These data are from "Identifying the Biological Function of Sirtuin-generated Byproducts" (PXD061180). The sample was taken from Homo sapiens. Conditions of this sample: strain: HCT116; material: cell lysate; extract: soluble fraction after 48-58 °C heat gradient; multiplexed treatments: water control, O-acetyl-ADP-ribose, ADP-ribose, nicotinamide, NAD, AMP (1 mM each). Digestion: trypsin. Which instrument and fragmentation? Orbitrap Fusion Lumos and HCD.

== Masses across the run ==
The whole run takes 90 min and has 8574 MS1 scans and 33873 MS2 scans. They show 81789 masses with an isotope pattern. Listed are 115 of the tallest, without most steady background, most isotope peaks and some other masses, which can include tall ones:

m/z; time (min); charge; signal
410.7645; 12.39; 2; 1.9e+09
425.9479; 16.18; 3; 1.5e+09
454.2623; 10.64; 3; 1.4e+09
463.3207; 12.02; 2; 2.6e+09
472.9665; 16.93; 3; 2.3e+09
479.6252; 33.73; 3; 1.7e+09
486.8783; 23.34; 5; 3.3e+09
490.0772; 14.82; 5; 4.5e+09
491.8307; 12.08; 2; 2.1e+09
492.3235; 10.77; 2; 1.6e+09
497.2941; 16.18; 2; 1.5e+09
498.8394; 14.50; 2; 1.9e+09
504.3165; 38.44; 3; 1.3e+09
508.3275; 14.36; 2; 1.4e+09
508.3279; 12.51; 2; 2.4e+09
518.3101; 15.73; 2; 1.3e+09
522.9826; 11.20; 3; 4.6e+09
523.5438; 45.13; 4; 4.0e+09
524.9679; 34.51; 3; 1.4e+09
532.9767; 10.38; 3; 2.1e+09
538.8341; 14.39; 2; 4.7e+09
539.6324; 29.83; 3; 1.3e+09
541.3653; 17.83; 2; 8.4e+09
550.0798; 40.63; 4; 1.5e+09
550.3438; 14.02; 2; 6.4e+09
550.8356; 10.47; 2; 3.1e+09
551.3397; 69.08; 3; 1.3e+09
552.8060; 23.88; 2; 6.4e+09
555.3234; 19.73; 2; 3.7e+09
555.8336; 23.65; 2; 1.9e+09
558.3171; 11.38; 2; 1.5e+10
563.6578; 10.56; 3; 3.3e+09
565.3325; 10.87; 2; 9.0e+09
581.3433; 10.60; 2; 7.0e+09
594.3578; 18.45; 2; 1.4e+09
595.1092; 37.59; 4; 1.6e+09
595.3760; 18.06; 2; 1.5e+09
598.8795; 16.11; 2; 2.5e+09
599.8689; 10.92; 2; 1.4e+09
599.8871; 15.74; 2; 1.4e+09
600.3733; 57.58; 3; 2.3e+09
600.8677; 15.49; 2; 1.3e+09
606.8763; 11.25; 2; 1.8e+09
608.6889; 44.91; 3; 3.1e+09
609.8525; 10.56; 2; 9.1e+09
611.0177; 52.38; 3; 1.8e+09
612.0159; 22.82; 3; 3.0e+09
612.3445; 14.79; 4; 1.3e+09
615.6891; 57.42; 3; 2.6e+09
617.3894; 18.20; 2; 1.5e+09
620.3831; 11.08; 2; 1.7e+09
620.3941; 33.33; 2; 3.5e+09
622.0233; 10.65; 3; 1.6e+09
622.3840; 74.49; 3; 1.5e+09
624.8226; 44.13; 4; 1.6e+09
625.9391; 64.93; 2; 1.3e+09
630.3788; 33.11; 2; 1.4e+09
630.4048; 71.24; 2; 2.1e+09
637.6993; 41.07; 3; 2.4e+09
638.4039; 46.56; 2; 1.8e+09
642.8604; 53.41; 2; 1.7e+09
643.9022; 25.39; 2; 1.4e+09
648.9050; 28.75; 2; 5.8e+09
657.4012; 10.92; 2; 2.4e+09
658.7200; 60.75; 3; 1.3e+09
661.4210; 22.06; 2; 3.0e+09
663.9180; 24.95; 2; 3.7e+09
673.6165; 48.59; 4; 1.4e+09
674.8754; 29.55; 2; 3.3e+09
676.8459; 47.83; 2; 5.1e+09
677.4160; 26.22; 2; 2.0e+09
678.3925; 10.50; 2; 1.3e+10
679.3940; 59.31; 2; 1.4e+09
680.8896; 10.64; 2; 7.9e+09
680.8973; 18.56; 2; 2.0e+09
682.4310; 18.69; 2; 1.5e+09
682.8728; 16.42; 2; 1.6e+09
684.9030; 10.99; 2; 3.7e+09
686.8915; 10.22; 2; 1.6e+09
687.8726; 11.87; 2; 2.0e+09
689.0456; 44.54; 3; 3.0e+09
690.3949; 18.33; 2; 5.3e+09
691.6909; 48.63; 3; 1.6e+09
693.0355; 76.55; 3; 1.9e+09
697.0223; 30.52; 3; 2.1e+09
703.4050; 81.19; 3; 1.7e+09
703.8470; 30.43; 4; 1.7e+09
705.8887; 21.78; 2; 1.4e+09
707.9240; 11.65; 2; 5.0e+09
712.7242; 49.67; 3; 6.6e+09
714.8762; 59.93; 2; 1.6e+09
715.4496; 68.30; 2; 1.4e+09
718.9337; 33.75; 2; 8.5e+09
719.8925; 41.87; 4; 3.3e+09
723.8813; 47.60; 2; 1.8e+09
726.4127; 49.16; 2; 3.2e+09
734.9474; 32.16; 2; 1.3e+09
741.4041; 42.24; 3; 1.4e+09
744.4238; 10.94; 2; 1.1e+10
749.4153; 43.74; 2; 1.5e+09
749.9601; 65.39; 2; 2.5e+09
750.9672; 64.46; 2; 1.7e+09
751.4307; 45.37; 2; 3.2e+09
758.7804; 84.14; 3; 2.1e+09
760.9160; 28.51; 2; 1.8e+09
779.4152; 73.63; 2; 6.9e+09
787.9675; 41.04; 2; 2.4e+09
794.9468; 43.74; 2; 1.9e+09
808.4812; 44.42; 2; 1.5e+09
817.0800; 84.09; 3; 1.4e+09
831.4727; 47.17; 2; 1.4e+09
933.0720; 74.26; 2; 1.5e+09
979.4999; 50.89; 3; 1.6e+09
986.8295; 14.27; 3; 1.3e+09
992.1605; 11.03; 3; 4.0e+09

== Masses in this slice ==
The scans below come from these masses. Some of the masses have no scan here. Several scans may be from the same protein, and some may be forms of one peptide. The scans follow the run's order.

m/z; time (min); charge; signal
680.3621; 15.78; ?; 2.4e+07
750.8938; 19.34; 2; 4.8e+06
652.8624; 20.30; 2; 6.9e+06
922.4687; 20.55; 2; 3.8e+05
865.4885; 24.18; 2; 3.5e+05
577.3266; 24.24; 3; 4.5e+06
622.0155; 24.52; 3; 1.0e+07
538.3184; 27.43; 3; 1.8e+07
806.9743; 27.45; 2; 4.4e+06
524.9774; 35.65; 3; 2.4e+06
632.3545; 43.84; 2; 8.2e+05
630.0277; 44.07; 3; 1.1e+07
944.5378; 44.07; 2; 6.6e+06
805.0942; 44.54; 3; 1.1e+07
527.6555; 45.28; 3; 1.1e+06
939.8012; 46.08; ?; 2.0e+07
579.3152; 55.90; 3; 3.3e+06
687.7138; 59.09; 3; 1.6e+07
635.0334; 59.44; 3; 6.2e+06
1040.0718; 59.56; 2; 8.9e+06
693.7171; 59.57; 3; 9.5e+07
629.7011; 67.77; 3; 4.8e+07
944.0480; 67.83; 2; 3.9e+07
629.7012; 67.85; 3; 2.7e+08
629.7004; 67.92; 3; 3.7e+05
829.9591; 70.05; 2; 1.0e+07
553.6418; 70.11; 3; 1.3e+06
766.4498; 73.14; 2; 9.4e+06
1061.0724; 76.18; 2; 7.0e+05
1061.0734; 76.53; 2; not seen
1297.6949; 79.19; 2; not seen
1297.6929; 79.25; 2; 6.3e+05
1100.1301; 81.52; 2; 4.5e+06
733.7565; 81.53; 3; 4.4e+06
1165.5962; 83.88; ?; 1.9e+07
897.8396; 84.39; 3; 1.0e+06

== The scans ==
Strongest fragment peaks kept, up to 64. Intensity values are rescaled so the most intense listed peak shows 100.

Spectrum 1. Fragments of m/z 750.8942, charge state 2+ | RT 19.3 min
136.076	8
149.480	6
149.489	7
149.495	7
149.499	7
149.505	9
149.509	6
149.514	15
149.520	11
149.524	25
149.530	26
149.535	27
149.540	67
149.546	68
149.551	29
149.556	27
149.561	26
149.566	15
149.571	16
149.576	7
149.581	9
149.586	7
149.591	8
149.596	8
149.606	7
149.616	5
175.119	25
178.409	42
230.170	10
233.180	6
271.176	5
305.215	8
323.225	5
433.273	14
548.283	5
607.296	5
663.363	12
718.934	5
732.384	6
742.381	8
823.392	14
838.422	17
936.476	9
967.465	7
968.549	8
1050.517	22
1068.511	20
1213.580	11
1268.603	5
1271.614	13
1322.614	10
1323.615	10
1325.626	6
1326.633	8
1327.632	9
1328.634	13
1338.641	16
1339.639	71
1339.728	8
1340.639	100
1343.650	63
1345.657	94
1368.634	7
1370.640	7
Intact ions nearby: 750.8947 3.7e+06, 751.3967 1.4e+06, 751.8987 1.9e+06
Fragment ions: 136.076 = immonium Y | 175.119 = y1 | 271.176 = y2-NH3 | 305.215 = tag ion | 433.273 = b1 | 548.283 = y4-NH3 | 663.363 = b3 | 742.381 = precursor-NH3^2 | 823.392 = b4 | 838.422 = y6 | 936.476 = b5 | 967.465 = y7 | 1050.517 = b6 | 1068.511 = y8 | 1213.580 = b7
Hits:
1. [TMTpro]-QTEC[Carbamidomethyl]LNYIR (confidence 99%)

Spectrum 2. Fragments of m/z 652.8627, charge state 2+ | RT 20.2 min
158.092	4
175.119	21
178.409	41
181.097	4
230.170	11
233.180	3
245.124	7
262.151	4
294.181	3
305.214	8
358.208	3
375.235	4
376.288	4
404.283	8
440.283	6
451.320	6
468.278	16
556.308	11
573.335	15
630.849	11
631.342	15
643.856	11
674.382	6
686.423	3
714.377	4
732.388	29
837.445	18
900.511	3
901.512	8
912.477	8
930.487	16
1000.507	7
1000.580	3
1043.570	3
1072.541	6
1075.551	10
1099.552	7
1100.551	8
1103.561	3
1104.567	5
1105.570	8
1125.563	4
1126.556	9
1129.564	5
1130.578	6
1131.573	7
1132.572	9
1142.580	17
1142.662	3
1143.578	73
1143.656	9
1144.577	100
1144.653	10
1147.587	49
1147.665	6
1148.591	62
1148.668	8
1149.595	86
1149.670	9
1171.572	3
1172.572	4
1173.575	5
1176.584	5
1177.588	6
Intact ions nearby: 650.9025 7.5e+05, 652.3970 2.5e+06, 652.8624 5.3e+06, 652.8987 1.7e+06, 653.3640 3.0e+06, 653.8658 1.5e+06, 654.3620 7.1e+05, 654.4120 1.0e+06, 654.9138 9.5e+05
Fragment ions: 158.092 = y1-NH3 | 175.119 = y1 | 245.124 = y2-NH3 | 262.151 = y2 | 305.214 = tag ion | 358.208 = y3-NH3 | 375.235 = y3 | 440.283 = a1 | 468.278 = b1 | 556.308 = y5-NH3 | 573.335 = y5 | 631.342 = b2 | 643.856 = precursor-H2O^2 | 674.382 = y6 | 714.377 = b3-H2O | 732.388 = b3 | 837.445 = y7 | 912.477 = b5-H2O | 930.487 = b5 | 1043.570 = b6
Hits:
1. [TMTpro]-YYTPTISR (confidence 99%)

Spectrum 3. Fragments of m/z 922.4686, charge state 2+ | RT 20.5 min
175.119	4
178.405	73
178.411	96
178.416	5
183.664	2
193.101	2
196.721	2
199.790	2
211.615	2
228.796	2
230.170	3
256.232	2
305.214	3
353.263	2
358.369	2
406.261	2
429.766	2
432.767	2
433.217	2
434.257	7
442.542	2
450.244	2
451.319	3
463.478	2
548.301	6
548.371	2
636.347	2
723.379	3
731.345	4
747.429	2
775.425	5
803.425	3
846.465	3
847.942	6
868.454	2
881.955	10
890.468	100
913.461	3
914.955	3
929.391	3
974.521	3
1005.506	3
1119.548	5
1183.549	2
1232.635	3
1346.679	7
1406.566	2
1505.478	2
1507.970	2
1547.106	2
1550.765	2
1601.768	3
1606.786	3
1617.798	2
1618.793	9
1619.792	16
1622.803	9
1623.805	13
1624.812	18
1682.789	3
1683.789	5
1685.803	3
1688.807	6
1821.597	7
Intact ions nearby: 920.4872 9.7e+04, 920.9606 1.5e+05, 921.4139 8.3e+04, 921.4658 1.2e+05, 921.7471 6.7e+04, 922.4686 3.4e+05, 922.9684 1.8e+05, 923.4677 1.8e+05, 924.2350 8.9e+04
Fragment ions: 175.119 = y1 | 305.214 = tag ion | 406.261 = a1 | 433.217 = y3-NH3 | 434.257 = b1 | 450.244 = y3 | 548.301 = b2 | 636.347 = y5 | 723.379 = y6 | 747.429 = a4 | 775.425 = b4 | 846.465 = b5 | 890.468 = precursor-CH4SO^2 | 913.461 = precursor-H2O^2 | 974.521 = b6 | 1005.506 = y9-CH4SO | 1119.548 = y10-CH4SO | 1183.549 = y10 | 1232.635 = y11-CH4SO | 1346.679 = y12-CH4SO
Hits:
1. [TMTpro]-ENLNAQM[Oxidation]SSVFQR (confidence 90%)

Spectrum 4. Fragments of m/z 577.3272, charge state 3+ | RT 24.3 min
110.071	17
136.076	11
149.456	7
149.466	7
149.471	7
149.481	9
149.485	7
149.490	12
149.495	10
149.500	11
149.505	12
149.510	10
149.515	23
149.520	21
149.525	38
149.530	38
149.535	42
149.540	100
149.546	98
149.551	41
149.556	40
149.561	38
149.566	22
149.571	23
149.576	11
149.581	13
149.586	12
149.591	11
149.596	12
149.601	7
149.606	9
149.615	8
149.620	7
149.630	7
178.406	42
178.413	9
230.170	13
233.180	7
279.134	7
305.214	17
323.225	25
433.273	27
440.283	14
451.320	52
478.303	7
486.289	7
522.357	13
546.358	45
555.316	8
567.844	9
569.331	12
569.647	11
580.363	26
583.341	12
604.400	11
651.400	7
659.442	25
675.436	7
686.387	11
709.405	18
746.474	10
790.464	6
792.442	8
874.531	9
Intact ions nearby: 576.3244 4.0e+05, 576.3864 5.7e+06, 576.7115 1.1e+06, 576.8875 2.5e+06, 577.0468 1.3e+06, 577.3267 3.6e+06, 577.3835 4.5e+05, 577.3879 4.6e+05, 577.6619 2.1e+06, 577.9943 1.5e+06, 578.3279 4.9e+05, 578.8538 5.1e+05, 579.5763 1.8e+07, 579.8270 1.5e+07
Fragment ions: 305.214 = tag ion | 433.273 = b1 | 451.320 = y1 | 546.358 = b2 | 580.363 = y2 | 659.442 = b3 | 709.405 = y3 | 746.474 = b4 | 792.442 = y4-CH4SO | 874.531 = b5
Hits:
1. [TMTpro]-QLLSQM[Oxidation]EEK[TMTpro] (confidence 99%)

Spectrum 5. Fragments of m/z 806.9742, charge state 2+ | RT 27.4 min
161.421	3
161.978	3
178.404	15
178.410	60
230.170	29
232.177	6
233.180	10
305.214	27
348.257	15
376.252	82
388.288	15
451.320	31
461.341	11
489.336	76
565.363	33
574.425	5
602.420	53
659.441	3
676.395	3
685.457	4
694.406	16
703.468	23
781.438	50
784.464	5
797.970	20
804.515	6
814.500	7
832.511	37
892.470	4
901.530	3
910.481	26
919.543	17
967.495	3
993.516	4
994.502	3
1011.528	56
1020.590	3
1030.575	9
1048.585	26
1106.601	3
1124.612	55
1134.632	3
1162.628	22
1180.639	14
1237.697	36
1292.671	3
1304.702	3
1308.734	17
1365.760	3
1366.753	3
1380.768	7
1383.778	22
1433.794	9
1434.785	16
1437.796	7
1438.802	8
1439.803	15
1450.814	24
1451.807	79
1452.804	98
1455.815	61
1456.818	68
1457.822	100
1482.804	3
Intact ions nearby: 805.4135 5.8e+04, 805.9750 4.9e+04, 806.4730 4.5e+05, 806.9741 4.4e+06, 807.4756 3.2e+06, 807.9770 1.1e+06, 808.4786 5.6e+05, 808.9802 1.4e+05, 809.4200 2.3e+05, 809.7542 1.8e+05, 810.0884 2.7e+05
Fragment ions: 305.214 = tag ion | 348.257 = a1 | 376.252 = b1 | 451.320 = y1 | 461.341 = a2 | 489.336 = b2 | 565.363 = y2 | 574.425 = a3 | 602.420 = b3 | 676.395 = y3-H2O | 685.457 = b4-H2O | 694.406 = y3 | 703.468 = b4 | 781.438 = y4 | 797.970 = precursor-H2O^2 | 804.515 = a5 | 814.500 = b5-H2O | 832.511 = b5 | 892.470 = y5-H2O | 901.530 = b6-H2O | 910.481 = y5 | 919.543 = b6 | 993.516 = y6-H2O | 994.502 = y6-NH3 | 1011.528 = y6 | 1020.590 = a7 | 1030.575 = b7-H2O | 1048.585 = b7 | 1106.601 = y7-H2O | 1124.612 = y7 | 1134.632 = a8 | 1162.628 = b8 | 1237.697 = y8
Hits:
1. [TMTpro]-AILTESENK[TMTpro] (confidence 99%)

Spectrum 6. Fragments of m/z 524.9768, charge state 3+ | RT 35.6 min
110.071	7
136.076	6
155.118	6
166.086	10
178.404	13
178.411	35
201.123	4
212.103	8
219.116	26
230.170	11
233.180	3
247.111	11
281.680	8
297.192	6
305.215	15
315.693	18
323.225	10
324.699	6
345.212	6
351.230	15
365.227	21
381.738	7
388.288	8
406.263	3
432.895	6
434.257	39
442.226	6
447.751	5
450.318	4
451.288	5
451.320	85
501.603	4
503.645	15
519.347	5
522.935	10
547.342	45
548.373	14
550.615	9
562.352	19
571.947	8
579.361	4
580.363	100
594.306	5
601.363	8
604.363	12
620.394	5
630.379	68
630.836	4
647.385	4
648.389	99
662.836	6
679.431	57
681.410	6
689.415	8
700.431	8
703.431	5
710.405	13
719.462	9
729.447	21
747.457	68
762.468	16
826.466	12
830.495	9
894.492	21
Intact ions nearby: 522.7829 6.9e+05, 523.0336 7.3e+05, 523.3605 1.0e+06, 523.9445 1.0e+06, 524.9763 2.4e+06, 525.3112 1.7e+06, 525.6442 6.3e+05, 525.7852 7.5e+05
Fragment ions: 201.123 = int TV | 219.116 = int VM[Oxidation]-CO | 247.111 = int VM[Oxidation] | 281.680 = y2-H2O^2 | 305.215 = tag ion | 406.263 = a1 | 434.257 = b1 | 451.320 = y1 | 503.645 = precursor-CH4SO^3 | 519.347 = a2 | 547.342 = b2 | 562.352 = y2-H2O | 580.363 = y2 | 620.394 = a3 | 630.379 = b3-H2O | 648.389 = b3 | 679.431 = y3 | 719.462 = a4 | 729.447 = b4-H2O | 747.457 = b4 | 762.468 = y4-CH4SO | 826.466 = y4 | 830.495 = b5-CH4SO | 894.492 = b5
Hits:
1. [TMTpro]-EITVM[Oxidation]VEK[TMTpro] (confidence 99%)

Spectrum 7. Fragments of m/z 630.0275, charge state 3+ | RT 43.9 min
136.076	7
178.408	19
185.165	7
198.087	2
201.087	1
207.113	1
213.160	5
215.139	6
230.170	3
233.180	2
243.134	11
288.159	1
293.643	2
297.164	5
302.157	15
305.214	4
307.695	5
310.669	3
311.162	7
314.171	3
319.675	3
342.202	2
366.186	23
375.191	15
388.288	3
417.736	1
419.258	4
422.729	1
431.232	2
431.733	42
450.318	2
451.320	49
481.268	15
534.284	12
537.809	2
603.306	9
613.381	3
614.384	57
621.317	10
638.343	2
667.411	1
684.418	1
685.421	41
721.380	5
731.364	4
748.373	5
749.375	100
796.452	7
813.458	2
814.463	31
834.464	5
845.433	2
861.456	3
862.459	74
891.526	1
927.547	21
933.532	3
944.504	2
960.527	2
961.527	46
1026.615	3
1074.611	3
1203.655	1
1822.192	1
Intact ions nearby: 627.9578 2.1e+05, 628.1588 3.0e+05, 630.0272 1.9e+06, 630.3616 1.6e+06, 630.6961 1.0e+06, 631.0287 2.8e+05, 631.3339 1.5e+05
Fragment ions: 136.076 = immonium Y | 185.165 = int LV-CO | 201.087 = int EA | 213.160 = int LV | 215.139 = int IE-CO | 243.134 = int IE | 305.214 = tag ion | 307.695 = y2^2 | 314.171 = int IEA | 342.202 = int VIE | 419.258 = b1 | 451.320 = y1 | 534.284 = b2 | 603.306 = b3-H2O | 614.384 = y2 | 621.317 = b3 | 667.411 = y3-H2O | 685.421 = y3 | 721.380 = a4 | 731.364 = b4-H2O | 749.375 = b4 | 796.452 = y4-H2O | 814.463 = y4 | 834.464 = a5 | 845.433 = b5-NH3 | 862.459 = b5 | 927.547 = y5 | 933.532 = a6 | 944.504 = b6-NH3 | 961.527 = b6 | 1026.615 = y6 | 1074.611 = b7 | 1203.655 = b8
Hits:
1. [TMTpro]-NDSQLVIEAYK[TMTpro] (confidence 99%)

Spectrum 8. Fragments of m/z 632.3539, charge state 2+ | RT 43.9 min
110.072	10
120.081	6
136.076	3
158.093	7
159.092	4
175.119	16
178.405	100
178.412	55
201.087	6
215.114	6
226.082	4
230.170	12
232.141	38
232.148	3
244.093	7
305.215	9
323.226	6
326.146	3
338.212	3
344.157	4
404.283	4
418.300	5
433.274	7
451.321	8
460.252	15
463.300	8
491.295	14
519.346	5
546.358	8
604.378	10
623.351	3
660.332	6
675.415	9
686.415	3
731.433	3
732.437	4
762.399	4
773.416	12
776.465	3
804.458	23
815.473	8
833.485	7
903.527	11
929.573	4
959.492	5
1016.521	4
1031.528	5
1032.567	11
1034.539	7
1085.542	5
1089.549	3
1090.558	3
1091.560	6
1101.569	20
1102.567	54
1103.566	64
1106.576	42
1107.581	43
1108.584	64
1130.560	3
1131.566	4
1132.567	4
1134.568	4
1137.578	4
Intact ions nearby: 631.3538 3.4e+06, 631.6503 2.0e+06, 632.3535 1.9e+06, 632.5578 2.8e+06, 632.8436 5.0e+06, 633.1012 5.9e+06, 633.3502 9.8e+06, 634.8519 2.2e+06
Fragment ions: 158.093 = y1-NH3 | 159.092 = immonium W | 175.119 = y1 | 215.114 = y2-NH3 | 232.141 = y2 | 305.215 = tag ion | 344.157 = y3-NH3 | 460.252 = y4 | 463.300 = a1 | 491.295 = b1 | 604.378 = b2 | 623.351 = precursor-H2O^2 | 660.332 = y6 | 675.415 = b3 | 773.416 = y7 | 776.465 = a4 | 804.458 = b4 | 903.527 = b5 | 1032.567 = b6
Hits:
1. [TMTpro]-WLAEVEGR (confidence 99%)

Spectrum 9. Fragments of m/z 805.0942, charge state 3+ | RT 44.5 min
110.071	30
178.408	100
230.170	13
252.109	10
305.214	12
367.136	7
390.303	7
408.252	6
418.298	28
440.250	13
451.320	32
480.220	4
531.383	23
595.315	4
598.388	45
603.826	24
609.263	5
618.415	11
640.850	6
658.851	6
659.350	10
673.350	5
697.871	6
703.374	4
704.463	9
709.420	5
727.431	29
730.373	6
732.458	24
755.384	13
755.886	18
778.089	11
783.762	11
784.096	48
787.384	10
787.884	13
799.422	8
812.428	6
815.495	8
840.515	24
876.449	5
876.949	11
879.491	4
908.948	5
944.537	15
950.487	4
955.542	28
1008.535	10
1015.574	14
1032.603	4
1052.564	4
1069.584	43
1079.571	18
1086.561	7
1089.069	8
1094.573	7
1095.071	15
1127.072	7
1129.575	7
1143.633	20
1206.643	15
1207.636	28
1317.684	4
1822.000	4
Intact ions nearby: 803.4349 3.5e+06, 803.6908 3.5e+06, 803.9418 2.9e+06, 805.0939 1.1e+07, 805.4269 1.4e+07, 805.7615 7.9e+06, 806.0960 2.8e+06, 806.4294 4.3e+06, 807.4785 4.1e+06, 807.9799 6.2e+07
Fragment ions: 110.071 = immonium H | 252.109 = int HN | 305.214 = tag ion | 367.136 = int HND | 390.303 = a1 | 418.298 = b1 | 451.320 = y1 | 480.220 = int HNDL | 531.383 = b2 | 595.315 = y7-NH3^2 | 598.388 = y2 | 603.826 = y7^2 | 618.415 = b3 | 658.851 = y8-H2O^2 | 703.374 = y9^2 | 704.463 = a4 | 709.420 = y3-H2O | 727.431 = y3 | 732.458 = b4 | 783.762 = precursor-CH4SO^3 | 787.384 = b11^2 | 787.884 = b11^2+i | 799.422 = precursor-NH3^3 | 815.495 = b5-CH4SO | 840.515 = y4 | 879.491 = b5 | 944.537 = b6-CH4SO | 955.542 = y5 | 1008.535 = b6 | 1015.574 = b7-CH4SO | 1052.564 = y6-NH3 | 1069.584 = y6 | 1079.571 = b7 | 1143.633 = b8-CH4SO | 1206.643 = y7 | 1207.636 = b8 | 1317.684 = y8-NH3
Hits:
1. [TMTpro]-LLSNM[Oxidation]EAQHNDLEFK[TMTpro] (confidence 99%)

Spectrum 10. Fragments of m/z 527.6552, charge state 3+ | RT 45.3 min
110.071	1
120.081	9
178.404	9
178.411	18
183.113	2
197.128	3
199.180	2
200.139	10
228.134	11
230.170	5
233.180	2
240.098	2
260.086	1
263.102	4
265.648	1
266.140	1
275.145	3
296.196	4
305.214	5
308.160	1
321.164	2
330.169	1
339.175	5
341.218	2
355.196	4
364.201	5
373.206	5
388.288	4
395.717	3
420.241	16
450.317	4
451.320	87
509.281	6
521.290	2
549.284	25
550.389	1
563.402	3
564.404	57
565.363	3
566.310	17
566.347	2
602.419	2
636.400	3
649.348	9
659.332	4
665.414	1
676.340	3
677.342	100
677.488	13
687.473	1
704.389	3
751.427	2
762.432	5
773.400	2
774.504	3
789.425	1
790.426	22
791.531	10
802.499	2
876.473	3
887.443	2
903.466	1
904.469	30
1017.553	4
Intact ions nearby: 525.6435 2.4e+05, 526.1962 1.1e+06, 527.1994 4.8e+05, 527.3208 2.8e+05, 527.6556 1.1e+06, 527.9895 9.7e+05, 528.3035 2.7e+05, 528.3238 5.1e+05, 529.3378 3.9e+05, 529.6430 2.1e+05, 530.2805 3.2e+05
Fragment ions: 200.139 = int IN-CO | 228.134 = int IN | 305.214 = tag ion | 341.218 = int INL | 420.241 = b1 | 451.320 = y1 | 521.290 = a2 | 549.284 = b2 | 564.404 = y2 | 649.348 = a3 | 659.332 = b3-H2O | 677.342 = b3 | 677.488 = y3 | 762.432 = a4 | 773.400 = b4-NH3 | 774.504 = y4-NH3 | 790.426 = b4 | 791.531 = y4 | 876.473 = a5 | 887.443 = b5-NH3 | 904.469 = b5 | 1017.553 = b6
Hits:
1. [TMTpro]-DEQINLLK[TMTpro] (confidence 99%)

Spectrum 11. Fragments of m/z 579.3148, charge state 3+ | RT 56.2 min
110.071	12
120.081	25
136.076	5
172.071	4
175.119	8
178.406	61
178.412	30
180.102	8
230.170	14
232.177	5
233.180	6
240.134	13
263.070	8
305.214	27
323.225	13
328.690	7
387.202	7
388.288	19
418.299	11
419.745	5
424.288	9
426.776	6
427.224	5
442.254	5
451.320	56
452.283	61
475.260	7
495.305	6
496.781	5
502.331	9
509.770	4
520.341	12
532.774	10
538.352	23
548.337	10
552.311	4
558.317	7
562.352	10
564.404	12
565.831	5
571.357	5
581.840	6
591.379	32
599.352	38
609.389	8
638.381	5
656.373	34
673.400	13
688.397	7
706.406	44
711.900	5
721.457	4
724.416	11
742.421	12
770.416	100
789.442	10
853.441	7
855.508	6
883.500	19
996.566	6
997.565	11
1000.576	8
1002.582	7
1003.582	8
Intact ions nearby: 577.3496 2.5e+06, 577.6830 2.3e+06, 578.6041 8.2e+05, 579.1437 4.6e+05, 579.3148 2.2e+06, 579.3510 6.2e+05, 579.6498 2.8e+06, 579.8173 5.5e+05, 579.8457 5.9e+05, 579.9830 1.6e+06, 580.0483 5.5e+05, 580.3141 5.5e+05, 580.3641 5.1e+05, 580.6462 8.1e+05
Fragment ions: none
Hits: unknown

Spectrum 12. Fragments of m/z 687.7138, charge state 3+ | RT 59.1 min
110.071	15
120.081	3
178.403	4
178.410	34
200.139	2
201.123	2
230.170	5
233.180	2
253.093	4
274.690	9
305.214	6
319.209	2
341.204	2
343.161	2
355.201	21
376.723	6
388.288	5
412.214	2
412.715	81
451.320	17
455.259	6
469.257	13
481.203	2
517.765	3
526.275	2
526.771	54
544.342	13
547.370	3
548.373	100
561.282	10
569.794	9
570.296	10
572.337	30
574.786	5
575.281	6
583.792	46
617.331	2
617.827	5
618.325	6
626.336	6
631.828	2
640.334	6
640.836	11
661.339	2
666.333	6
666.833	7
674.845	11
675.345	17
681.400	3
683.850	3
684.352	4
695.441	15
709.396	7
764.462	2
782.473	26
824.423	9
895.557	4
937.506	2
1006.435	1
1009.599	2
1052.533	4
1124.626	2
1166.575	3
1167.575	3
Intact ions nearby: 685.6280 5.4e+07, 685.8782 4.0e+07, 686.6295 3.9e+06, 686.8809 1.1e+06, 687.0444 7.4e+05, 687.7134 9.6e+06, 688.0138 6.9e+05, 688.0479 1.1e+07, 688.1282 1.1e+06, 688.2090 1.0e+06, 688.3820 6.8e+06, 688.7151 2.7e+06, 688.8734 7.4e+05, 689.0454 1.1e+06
Fragment ions: 110.071 = immonium H | 120.081 = immonium F | 201.123 = int IS | 253.093 = int HD | 274.690 = y2^2 | 305.214 = tag ion | 343.161 = int LDN | 355.201 = b4^2 | 412.715 = b5^2 | 451.320 = y1 | 469.257 = b6^2 | 481.203 = int HDLD | 517.765 = b7-H2O^2 | 526.771 = b7^2 | 544.342 = a3 | 548.373 = y2 | 572.337 = b3 | 574.786 = b8-H2O^2 | 575.281 = b8-NH3^2 | 583.792 = b8^2 | 640.334 = b9^2 | 674.845 = b10-H2O^2 | 675.345 = b10-H2O^2+i | 681.400 = a4 | 683.850 = b10^2 | 684.352 = b10^2+i | 695.441 = y3 | 709.396 = b4 | 764.462 = y4-H2O | 782.473 = y4 | 824.423 = b5 | 895.557 = y5 | 937.506 = b6 | 1009.599 = y6 | 1052.533 = b7 | 1124.626 = y7 | 1166.575 = b8 | 1167.575 = b8+i
Hits:
1. [TMTpro]-N[Ammonia-loss]GIHDLDNISFPK[TMTpro] (confidence 70%)
2. anything else (confidence 30%)

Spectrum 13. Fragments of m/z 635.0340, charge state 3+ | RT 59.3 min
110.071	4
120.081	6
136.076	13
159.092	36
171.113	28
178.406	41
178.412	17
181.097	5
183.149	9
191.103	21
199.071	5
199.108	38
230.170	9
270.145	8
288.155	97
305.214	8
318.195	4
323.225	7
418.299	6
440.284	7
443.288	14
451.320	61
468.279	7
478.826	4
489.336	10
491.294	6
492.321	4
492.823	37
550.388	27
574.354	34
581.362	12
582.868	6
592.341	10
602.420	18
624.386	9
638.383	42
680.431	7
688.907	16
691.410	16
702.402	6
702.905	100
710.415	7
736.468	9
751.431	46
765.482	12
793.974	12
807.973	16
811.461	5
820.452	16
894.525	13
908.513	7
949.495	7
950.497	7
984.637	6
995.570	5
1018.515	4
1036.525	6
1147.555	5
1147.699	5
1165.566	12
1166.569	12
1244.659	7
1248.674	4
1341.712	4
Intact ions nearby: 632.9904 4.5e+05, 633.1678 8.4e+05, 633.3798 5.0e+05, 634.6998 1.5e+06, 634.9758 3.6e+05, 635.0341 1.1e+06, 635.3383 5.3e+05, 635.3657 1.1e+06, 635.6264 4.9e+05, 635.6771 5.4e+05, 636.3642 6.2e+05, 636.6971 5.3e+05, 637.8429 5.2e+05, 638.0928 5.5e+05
Fragment ions: 136.076 = immonium Y | 159.092 = immonium W | 305.214 = tag ion | 418.299 = b1 | 451.320 = y1 | 489.336 = b2 | 602.420 = b3 | 710.415 = y3 | 765.482 = b4 | 811.461 = y4 | 894.525 = b5 | 908.513 = y5 | 995.570 = b6
Hits:
1. [TMTpro]-IALYETPTGW[Oxidation]K[TMTpro] (confidence 70%)
2. anything else (confidence 30%)

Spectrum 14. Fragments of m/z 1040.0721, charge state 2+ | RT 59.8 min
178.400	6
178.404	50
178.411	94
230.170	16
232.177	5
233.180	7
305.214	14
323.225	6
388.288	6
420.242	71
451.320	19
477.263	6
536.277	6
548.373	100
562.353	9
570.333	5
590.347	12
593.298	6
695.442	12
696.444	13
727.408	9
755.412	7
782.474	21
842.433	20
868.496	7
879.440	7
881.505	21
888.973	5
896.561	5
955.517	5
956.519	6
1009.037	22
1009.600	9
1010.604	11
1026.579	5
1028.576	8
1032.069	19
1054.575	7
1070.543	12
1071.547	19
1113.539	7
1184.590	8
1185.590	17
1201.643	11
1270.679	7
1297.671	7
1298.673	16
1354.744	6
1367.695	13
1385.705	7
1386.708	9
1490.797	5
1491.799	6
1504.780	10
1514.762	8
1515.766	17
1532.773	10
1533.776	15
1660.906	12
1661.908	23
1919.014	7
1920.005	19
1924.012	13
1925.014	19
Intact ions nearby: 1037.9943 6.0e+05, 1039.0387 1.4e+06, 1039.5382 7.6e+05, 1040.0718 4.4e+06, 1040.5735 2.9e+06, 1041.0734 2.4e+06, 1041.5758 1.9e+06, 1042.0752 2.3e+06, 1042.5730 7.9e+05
Fragment ions: 305.214 = tag ion | 420.242 = b1 | 451.320 = y1 | 477.263 = b2 | 548.373 = y2 | 562.353 = a3 | 590.347 = b3 | 695.442 = y3 | 727.408 = b4 | 782.474 = y4 | 842.433 = b5 | 955.517 = b6 | 956.519 = b6+i | 1009.600 = y6 | 1010.604 = y6+i | 1070.543 = b7 | 1184.590 = b8 | 1297.671 = b9
Hits:
1. [TMTpro]-N[Deamidated]GIHDLDNISFPK[TMTpro] (confidence 99%)

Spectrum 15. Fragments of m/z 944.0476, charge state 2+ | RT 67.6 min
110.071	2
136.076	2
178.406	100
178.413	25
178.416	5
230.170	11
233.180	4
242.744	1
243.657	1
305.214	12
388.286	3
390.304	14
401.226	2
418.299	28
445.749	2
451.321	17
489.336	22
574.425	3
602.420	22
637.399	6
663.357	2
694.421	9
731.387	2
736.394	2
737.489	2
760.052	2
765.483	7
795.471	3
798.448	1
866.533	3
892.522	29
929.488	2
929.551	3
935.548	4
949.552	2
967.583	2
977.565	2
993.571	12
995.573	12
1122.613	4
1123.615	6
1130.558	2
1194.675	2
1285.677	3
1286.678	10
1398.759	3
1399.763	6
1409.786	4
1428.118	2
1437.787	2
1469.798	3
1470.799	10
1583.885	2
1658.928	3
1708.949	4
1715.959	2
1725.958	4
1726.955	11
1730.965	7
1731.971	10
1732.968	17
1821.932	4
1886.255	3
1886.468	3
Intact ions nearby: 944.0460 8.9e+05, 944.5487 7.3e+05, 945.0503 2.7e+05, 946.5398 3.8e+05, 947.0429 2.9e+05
Fragment ions: 136.076 = immonium Y | 305.214 = tag ion | 390.304 = a1 | 418.299 = b1 | 451.321 = y1 | 489.336 = b2 | 574.425 = a3 | 602.420 = b3 | 637.399 = y2 | 694.421 = y3 | 737.489 = a4 | 765.483 = b4 | 795.471 = y4 | 892.522 = y5 | 967.583 = a6 | 977.565 = b6-H2O | 993.571 = y6 | 995.573 = b6 | 1122.613 = y7 | 1285.677 = y8 | 1398.759 = y9 | 1469.798 = y10
Hits:
1. [TMTpro]-IALYETPTGWK[TMTpro] (confidence 99%)

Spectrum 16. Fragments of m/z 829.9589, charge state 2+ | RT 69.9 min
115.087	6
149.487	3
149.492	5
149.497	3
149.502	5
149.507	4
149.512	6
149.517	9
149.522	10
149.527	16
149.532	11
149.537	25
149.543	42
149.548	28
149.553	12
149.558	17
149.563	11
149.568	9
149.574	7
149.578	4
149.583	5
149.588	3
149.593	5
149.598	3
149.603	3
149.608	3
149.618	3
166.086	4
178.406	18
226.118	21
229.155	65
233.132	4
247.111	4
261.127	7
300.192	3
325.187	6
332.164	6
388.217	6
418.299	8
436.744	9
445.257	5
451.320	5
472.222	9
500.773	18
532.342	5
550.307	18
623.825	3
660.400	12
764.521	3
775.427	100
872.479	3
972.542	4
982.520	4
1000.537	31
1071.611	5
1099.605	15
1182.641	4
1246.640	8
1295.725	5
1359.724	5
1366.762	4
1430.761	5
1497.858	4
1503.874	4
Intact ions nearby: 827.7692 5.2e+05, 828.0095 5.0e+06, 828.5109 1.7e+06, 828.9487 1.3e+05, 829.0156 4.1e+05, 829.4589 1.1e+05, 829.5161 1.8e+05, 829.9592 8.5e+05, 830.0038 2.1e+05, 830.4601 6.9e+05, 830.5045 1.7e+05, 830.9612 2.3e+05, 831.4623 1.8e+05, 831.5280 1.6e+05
Fragment ions: 229.155 = y2 | 300.192 = y3 | 325.187 = int PQV | 332.164 = int M[Oxidation]LA | 418.299 = b1 | 472.222 = int PQVM[Oxidation] | 532.342 = b2 | 660.400 = b3 | 775.427 = b4 | 872.479 = b5 | 972.542 = a6 | 982.520 = b6-H2O | 1000.537 = b6 | 1071.611 = a7 | 1099.605 = b7 | 1182.641 = b8-CH4SO | 1246.640 = b8 | 1295.725 = b9-CH4SO | 1359.724 = b9 | 1366.762 = b10-CH4SO | 1430.761 = b10
Hits:
1. [TMTpro]-INQDPQVM[Oxidation]LAPL (confidence 99%)

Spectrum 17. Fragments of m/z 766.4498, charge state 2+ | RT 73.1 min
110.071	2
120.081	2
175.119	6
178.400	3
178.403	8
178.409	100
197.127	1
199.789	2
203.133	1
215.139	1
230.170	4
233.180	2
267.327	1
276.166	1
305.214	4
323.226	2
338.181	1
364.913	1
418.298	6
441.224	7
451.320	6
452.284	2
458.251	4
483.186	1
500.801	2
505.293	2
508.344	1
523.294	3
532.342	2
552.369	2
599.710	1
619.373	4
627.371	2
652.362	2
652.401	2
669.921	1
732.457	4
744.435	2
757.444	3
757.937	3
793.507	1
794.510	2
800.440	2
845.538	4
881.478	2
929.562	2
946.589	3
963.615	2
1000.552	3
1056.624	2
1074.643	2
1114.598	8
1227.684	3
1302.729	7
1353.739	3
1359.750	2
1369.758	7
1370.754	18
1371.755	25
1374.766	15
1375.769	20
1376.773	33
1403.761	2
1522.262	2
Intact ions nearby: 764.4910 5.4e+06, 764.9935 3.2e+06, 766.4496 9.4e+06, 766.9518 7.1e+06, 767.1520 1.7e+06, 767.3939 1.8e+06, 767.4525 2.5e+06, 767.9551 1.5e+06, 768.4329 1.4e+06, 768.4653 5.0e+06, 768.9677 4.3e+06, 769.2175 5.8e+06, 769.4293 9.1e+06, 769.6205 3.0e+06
Fragment ions: 175.119 = y1 | 305.214 = tag ion | 418.298 = b1 | 441.224 = y3-NH3 | 458.251 = y3 | 532.342 = b2 | 619.373 = b3 | 732.457 = b4 | 757.444 = precursor-H2O^2 | 757.937 = precursor-NH3^2 | 800.440 = y6 | 845.538 = b5 | 929.562 = b6-NH3 | 946.589 = b6 | 1000.552 = y8 | 1074.643 = b7 | 1114.598 = y9
Hits:
1. [TMTpro]-LNSILTQPWR (confidence 99%)

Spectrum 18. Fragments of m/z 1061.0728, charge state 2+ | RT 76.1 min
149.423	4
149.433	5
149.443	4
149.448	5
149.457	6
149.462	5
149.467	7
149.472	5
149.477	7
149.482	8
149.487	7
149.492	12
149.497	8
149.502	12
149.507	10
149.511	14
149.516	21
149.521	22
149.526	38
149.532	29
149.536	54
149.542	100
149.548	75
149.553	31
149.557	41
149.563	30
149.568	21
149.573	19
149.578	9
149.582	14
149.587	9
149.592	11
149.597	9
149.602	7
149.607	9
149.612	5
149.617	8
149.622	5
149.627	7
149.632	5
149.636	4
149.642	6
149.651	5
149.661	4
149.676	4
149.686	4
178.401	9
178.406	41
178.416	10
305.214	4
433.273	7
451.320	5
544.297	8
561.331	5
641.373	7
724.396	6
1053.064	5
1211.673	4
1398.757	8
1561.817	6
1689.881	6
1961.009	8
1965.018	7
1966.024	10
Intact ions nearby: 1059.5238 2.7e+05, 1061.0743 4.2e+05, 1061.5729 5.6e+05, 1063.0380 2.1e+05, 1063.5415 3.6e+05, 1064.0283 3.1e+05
Fragment ions: 305.214 = tag ion | 433.273 = b1 | 561.331 = b2 | 641.373 = y5 | 724.396 = b3 | 1211.673 = y10
Hits:
1. [TMTpro]-QQYWTEVLQPLQQR (confidence 90%)

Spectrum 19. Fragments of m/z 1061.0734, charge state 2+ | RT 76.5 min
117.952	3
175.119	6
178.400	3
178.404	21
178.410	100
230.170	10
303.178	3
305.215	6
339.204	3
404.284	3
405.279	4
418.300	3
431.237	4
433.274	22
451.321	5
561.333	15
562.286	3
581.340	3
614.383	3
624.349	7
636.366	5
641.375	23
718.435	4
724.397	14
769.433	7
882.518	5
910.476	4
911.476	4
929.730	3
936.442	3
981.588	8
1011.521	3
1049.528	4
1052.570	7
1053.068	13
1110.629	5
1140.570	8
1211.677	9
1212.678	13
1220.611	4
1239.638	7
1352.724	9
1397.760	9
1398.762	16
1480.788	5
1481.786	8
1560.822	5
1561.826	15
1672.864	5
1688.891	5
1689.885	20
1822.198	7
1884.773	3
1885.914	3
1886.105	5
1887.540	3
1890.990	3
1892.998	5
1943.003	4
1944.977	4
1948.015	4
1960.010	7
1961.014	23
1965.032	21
Same precursor as scan 18 and at about the same time. Shared peaks include scan 18's b1, b2, b3, y5 and y10.
Fragment ions: 175.119 = y1 | 303.178 = y2 | 305.215 = tag ion | 339.204 = int LQP | 405.279 = a1 | 431.237 = y3 | 433.274 = b1 | 561.333 = b2 | 624.349 = y5-NH3 | 641.375 = y5 | 724.397 = b3 | 769.433 = y6 | 882.518 = y7 | 910.476 = b4 | 911.476 = b4+i | 981.588 = y8 | 1011.521 = b5 | 1052.570 = precursor-NH3^2 | 1053.068 = precursor-NH3^2+i | 1110.629 = y9 | 1140.570 = b6 | 1211.677 = y10 | 1212.678 = y10+i | 1239.638 = b7 | 1352.724 = b8 | 1397.760 = y11 | 1480.788 = b9 | 1481.786 = b9+i | 1560.822 = y12 | 1688.891 = y13
Hits:
1. [TMTpro]-QQYWTEVLQPLQQR (confidence 99%)

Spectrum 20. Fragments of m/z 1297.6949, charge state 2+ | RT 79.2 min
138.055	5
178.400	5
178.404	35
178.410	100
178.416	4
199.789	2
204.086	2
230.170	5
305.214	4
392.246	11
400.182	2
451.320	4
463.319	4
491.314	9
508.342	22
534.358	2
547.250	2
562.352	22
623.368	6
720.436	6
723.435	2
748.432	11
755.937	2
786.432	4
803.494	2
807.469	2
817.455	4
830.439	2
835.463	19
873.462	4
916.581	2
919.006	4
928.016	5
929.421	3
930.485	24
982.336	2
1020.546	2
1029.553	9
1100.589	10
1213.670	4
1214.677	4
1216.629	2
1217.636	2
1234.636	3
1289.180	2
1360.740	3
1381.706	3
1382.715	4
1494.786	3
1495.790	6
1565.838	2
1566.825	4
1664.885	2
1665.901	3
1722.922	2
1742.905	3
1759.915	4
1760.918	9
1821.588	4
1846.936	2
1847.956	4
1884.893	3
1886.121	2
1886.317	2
Fragment ions: 305.214 = tag ion | 392.246 = b1 | 400.182 = int PSSQ | 451.320 = y1 | 463.319 = a2 | 491.314 = b2 | 508.342 = y2 | 534.358 = a3 | 547.250 = int PSSQF | 562.352 = b3 | 623.368 = y3 | 720.436 = a4 | 748.432 = b4 | 786.432 = y4 | 807.469 = a5 | 817.455 = b5-H2O | 835.463 = b5 | 873.462 = y5 | 930.485 = y6 | 1029.553 = y7 | 1100.589 = y8 | 1213.670 = y9 | 1214.677 = y9+i | 1216.629 = b9-H2O | 1217.636 = b9-H2O+i | 1234.636 = b9 | 1289.180 = precursor-NH3^2 | 1360.740 = y10 | 1381.706 = b10 | 1382.715 = b10+i | 1494.786 = b11 | 1495.790 = b11+i | 1565.838 = b12 | 1664.885 = b13 | 1665.901 = b13+i | 1742.905 = y14-NH3 | 1759.915 = y14 | 1846.936 = y15
Hits:
1. [TMTpro]-SVAWSPSSQFLAVGSYDGK[TMTpro] (confidence 99%)

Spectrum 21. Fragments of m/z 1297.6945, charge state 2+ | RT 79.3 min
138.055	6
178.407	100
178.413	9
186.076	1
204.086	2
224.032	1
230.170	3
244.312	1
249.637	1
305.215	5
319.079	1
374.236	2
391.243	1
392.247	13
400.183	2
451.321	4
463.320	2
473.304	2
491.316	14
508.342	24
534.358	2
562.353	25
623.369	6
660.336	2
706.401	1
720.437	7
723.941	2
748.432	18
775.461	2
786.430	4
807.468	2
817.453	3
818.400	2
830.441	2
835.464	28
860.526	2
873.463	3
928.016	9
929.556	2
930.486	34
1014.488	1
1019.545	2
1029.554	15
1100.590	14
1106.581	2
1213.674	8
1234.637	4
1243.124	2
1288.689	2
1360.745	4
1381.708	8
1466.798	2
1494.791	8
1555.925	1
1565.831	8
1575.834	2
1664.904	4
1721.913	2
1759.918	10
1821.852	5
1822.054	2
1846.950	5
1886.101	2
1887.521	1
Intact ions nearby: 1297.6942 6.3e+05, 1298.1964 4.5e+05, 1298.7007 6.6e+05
Same precursor as scan 20 and at about the same time. Shared peaks include scan 20's y5, y6, y7, y8, y9, y10, y14 and y15.
Fragment ions: 305.215 = tag ion | 392.247 = b1 | 400.183 = int PSSQ | 451.321 = y1 | 463.320 = a2 | 473.304 = b2-H2O | 491.316 = b2 | 508.342 = y2 | 534.358 = a3 | 562.353 = b3 | 623.369 = y3 | 660.336 = int PSSQFL | 720.437 = a4 | 748.432 = b4 | 786.430 = y4 | 807.468 = a5 | 817.453 = b5-H2O | 835.464 = b5 | 873.463 = y5 | 930.486 = y6 | 1019.545 = b7 | 1029.554 = y7 | 1100.590 = y8 | 1106.581 = b8 | 1213.674 = y9 | 1234.637 = b9 | 1288.689 = precursor-H2O^2 | 1360.745 = y10 | 1381.708 = b10 | 1466.798 = a11 | 1494.791 = b11 | 1565.831 = b12 | 1575.834 = y12 | 1664.904 = b13 | 1721.913 = b14 | 1759.918 = y14 | 1846.950 = y15
Hits:
1. [TMTpro]-SVAWSPSSQFLAVGSYDGK[TMTpro] (confidence 99%)

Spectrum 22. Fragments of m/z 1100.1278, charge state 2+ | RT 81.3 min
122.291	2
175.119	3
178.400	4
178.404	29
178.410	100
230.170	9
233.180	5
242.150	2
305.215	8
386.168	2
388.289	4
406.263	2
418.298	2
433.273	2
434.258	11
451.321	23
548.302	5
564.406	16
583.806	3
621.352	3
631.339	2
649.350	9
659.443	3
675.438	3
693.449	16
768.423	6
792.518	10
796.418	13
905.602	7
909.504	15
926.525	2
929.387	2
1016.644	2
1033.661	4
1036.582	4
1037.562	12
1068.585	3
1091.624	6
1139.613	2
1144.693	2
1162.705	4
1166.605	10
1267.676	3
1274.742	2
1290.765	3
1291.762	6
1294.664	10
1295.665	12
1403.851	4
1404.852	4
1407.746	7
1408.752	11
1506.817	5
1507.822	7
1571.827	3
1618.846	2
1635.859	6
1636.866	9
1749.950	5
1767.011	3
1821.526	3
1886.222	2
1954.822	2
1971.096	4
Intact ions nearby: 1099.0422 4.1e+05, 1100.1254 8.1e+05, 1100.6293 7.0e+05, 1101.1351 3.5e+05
Fragment ions: 242.150 = int LQ | 305.215 = tag ion | 386.168 = int QEQ | 406.263 = a1 | 434.258 = b1 | 451.321 = y1 | 548.302 = b2 | 564.406 = y2 | 621.352 = a3 | 631.339 = b3-H2O | 649.350 = b3 | 675.438 = y3-H2O | 693.449 = y3 | 768.423 = a4 | 792.518 = y4 | 796.418 = b4 | 905.602 = y5 | 909.504 = b5 | 1033.661 = y6 | 1037.562 = b6 | 1091.624 = precursor-NH3^2 | 1144.693 = y7-H2O | 1162.705 = y7 | 1166.605 = b7 | 1290.765 = y8 | 1294.664 = b8 | 1295.665 = b8+i | 1403.851 = y9 | 1404.852 = y9+i | 1407.746 = b9 | 1408.752 = b9+i | 1506.817 = b10 | 1507.822 = b10+i | 1618.846 = b11-NH3 | 1635.859 = b11 | 1636.866 = b11+i
Hits:
1. [TMTpro]-ENTFLQEQLVELK[TMTpro] (confidence 99%)

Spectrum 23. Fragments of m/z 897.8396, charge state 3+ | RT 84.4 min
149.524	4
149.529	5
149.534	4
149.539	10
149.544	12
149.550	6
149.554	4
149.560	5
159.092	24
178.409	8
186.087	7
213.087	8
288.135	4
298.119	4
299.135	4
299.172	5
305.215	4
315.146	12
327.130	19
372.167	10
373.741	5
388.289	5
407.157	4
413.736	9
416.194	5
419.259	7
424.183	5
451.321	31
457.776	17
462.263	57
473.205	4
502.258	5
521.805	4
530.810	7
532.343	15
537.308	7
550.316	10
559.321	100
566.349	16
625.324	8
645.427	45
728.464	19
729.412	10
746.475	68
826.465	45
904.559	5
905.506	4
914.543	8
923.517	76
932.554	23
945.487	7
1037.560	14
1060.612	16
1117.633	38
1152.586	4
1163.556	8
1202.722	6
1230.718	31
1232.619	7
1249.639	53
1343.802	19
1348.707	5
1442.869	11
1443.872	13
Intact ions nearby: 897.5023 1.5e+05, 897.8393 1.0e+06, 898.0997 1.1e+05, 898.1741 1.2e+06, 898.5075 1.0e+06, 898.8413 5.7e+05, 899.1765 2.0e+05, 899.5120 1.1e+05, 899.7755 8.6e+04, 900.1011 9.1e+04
Fragment ions: 159.092 = immonium W | 186.087 = int QG | 213.087 = int PD | 288.135 = int TW | 299.172 = int QGL | 305.215 = tag ion | 315.146 = int WQ | 327.130 = int PDN | 372.167 = int WQG | 413.736 = y4^2 | 416.194 = int TWQ | 419.259 = b1 | 424.183 = int PDNP | 451.321 = y1 | 462.263 = y5^2 | 473.205 = int PPYD | 532.343 = b2 | 566.349 = y2 | 625.324 = y8^2 | 645.427 = b3 | 728.464 = b4-H2O | 729.412 = y3 | 746.475 = b4 | 826.465 = y4 | 904.559 = a5 | 905.506 = y5-H2O | 914.543 = b5-H2O | 923.517 = y5 | 932.554 = b5 | 1037.560 = y6 | 1060.612 = b6 | 1117.633 = b7 | 1152.586 = y7 | 1202.722 = a8 | 1230.718 = b8 | 1232.619 = y8-NH3 | 1249.639 = y8 | 1343.802 = b9 | 1348.707 = y9 | 1442.869 = b10 | 1443.872 = b10+i
Hits:
1. [TMTpro]-NLLTWQGLIVPDNPPYDK[TMTpro] (confidence 99%)

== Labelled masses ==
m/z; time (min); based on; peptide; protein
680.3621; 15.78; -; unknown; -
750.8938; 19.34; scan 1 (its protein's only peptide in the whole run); [TMTpro]-QTEC[Carbamidomethyl]LNYIR; SEMA4D (rests on one peptide)
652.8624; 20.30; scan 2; [TMTpro]-YYTPTISR; PSMB2
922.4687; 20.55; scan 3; [TMTpro]-ENLNAQM[Oxidation]SSVFQR; XPO4
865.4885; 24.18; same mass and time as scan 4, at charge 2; [TMTpro]-QLLSQM[Oxidation]EEK[TMTpro]; GOLGA4
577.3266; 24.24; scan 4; [TMTpro]-QLLSQM[Oxidation]EEK[TMTpro]; GOLGA4
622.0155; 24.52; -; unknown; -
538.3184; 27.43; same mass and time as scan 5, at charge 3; [TMTpro]-AILTESENK[TMTpro]; GOLGA4
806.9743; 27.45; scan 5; [TMTpro]-AILTESENK[TMTpro]; GOLGA4
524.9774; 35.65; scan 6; [TMTpro]-EITVM[Oxidation]VEK[TMTpro]; GOLGA4
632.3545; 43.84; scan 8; [TMTpro]-WLAEVEGR; FNBP1
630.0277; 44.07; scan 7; [TMTpro]-NDSQLVIEAYK[TMTpro]; FNBP1
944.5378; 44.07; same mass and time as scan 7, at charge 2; [TMTpro]-NDSQLVIEAYK[TMTpro]; FNBP1
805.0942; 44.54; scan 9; [TMTpro]-LLSNM[Oxidation]EAQHNDLEFK[TMTpro]; GOLGA4
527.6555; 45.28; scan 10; [TMTpro]-DEQINLLK[TMTpro]; GOLGA4
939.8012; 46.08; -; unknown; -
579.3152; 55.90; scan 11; unknown; -
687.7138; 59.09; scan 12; [TMTpro]-N[Ammonia-loss]GIHDLDNISFPK[TMTpro] (uncertain); PSMB2, if the peptide is right
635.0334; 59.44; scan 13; [TMTpro]-IALYETPTGW[Oxidation]K[TMTpro] (uncertain); PGM1, if the peptide is right
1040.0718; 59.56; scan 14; [TMTpro]-N[Deamidated]GIHDLDNISFPK[TMTpro]; PSMB2
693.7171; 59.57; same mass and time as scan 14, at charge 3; [TMTpro]-N[Deamidated]GIHDLDNISFPK[TMTpro]; PSMB2
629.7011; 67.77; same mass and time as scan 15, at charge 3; [TMTpro]-IALYETPTGWK[TMTpro]; PGM1
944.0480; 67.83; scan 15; [TMTpro]-IALYETPTGWK[TMTpro]; PGM1
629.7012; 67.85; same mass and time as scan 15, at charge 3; [TMTpro]-IALYETPTGWK[TMTpro]; PGM1
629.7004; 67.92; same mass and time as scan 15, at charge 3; [TMTpro]-IALYETPTGWK[TMTpro]; PGM1
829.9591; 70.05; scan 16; [TMTpro]-INQDPQVM[Oxidation]LAPL; PGM1
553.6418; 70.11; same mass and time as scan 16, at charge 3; [TMTpro]-INQDPQVM[Oxidation]LAPL; PGM1
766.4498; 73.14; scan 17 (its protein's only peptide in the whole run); [TMTpro]-LNSILTQPWR; VIRMA (rests on one peptide)
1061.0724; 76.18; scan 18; [TMTpro]-QQYWTEVLQPLQQR; XPO4
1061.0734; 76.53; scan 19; [TMTpro]-QQYWTEVLQPLQQR; XPO4
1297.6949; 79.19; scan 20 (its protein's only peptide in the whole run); [TMTpro]-SVAWSPSSQFLAVGSYDGK[TMTpro]; WRAP73 (rests on one peptide)
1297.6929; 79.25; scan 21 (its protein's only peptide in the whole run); [TMTpro]-SVAWSPSSQFLAVGSYDGK[TMTpro]; WRAP73 (rests on one peptide)
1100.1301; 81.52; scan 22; [TMTpro]-ENTFLQEQLVELK[TMTpro]; GOLGA4
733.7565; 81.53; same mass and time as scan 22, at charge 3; [TMTpro]-ENTFLQEQLVELK[TMTpro]; GOLGA4
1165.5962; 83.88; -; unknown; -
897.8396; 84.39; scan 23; [TMTpro]-NLLTWQGLIVPDNPPYDK[TMTpro]; UBE2L3

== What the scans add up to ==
- Scans 2 and 14: 2 peptides of Proteasome subunit beta type-2 (PSMB2, P49721). These scans cover residues 146-153 and 186-198 of its 201 residues. Scan 12 may belong here too.
- Scans 3, 18 and 19: 2 peptides of Exportin-4 (XPO4, Q9C0E2). These scans cover residues 213-225 and 769-782 of its 1151 residues.
- Scans 4, 5, 6, 9, 10 and 22: 6 peptides of Golgin subfamily A member 4 (GOLGA4, Q13439). These scans cover residues 546-554, 604-611, 1149-1161, 1478-1485, 1654-1662 and 1917-1931 of its 2230 residues.
- Scans 7 and 8: 2 peptides of Formin-binding protein 1 (FNBP1, Q96RU3). These scans cover residues 263-273 and 478-485 of its 617 residues.
- Scans 15 and 16: 2 peptides of Phosphoglucomutase-1 (PGM1, P36871). These scans cover residues 350-360 and 528-539 of its 562 residues. Scan 13 may belong here too.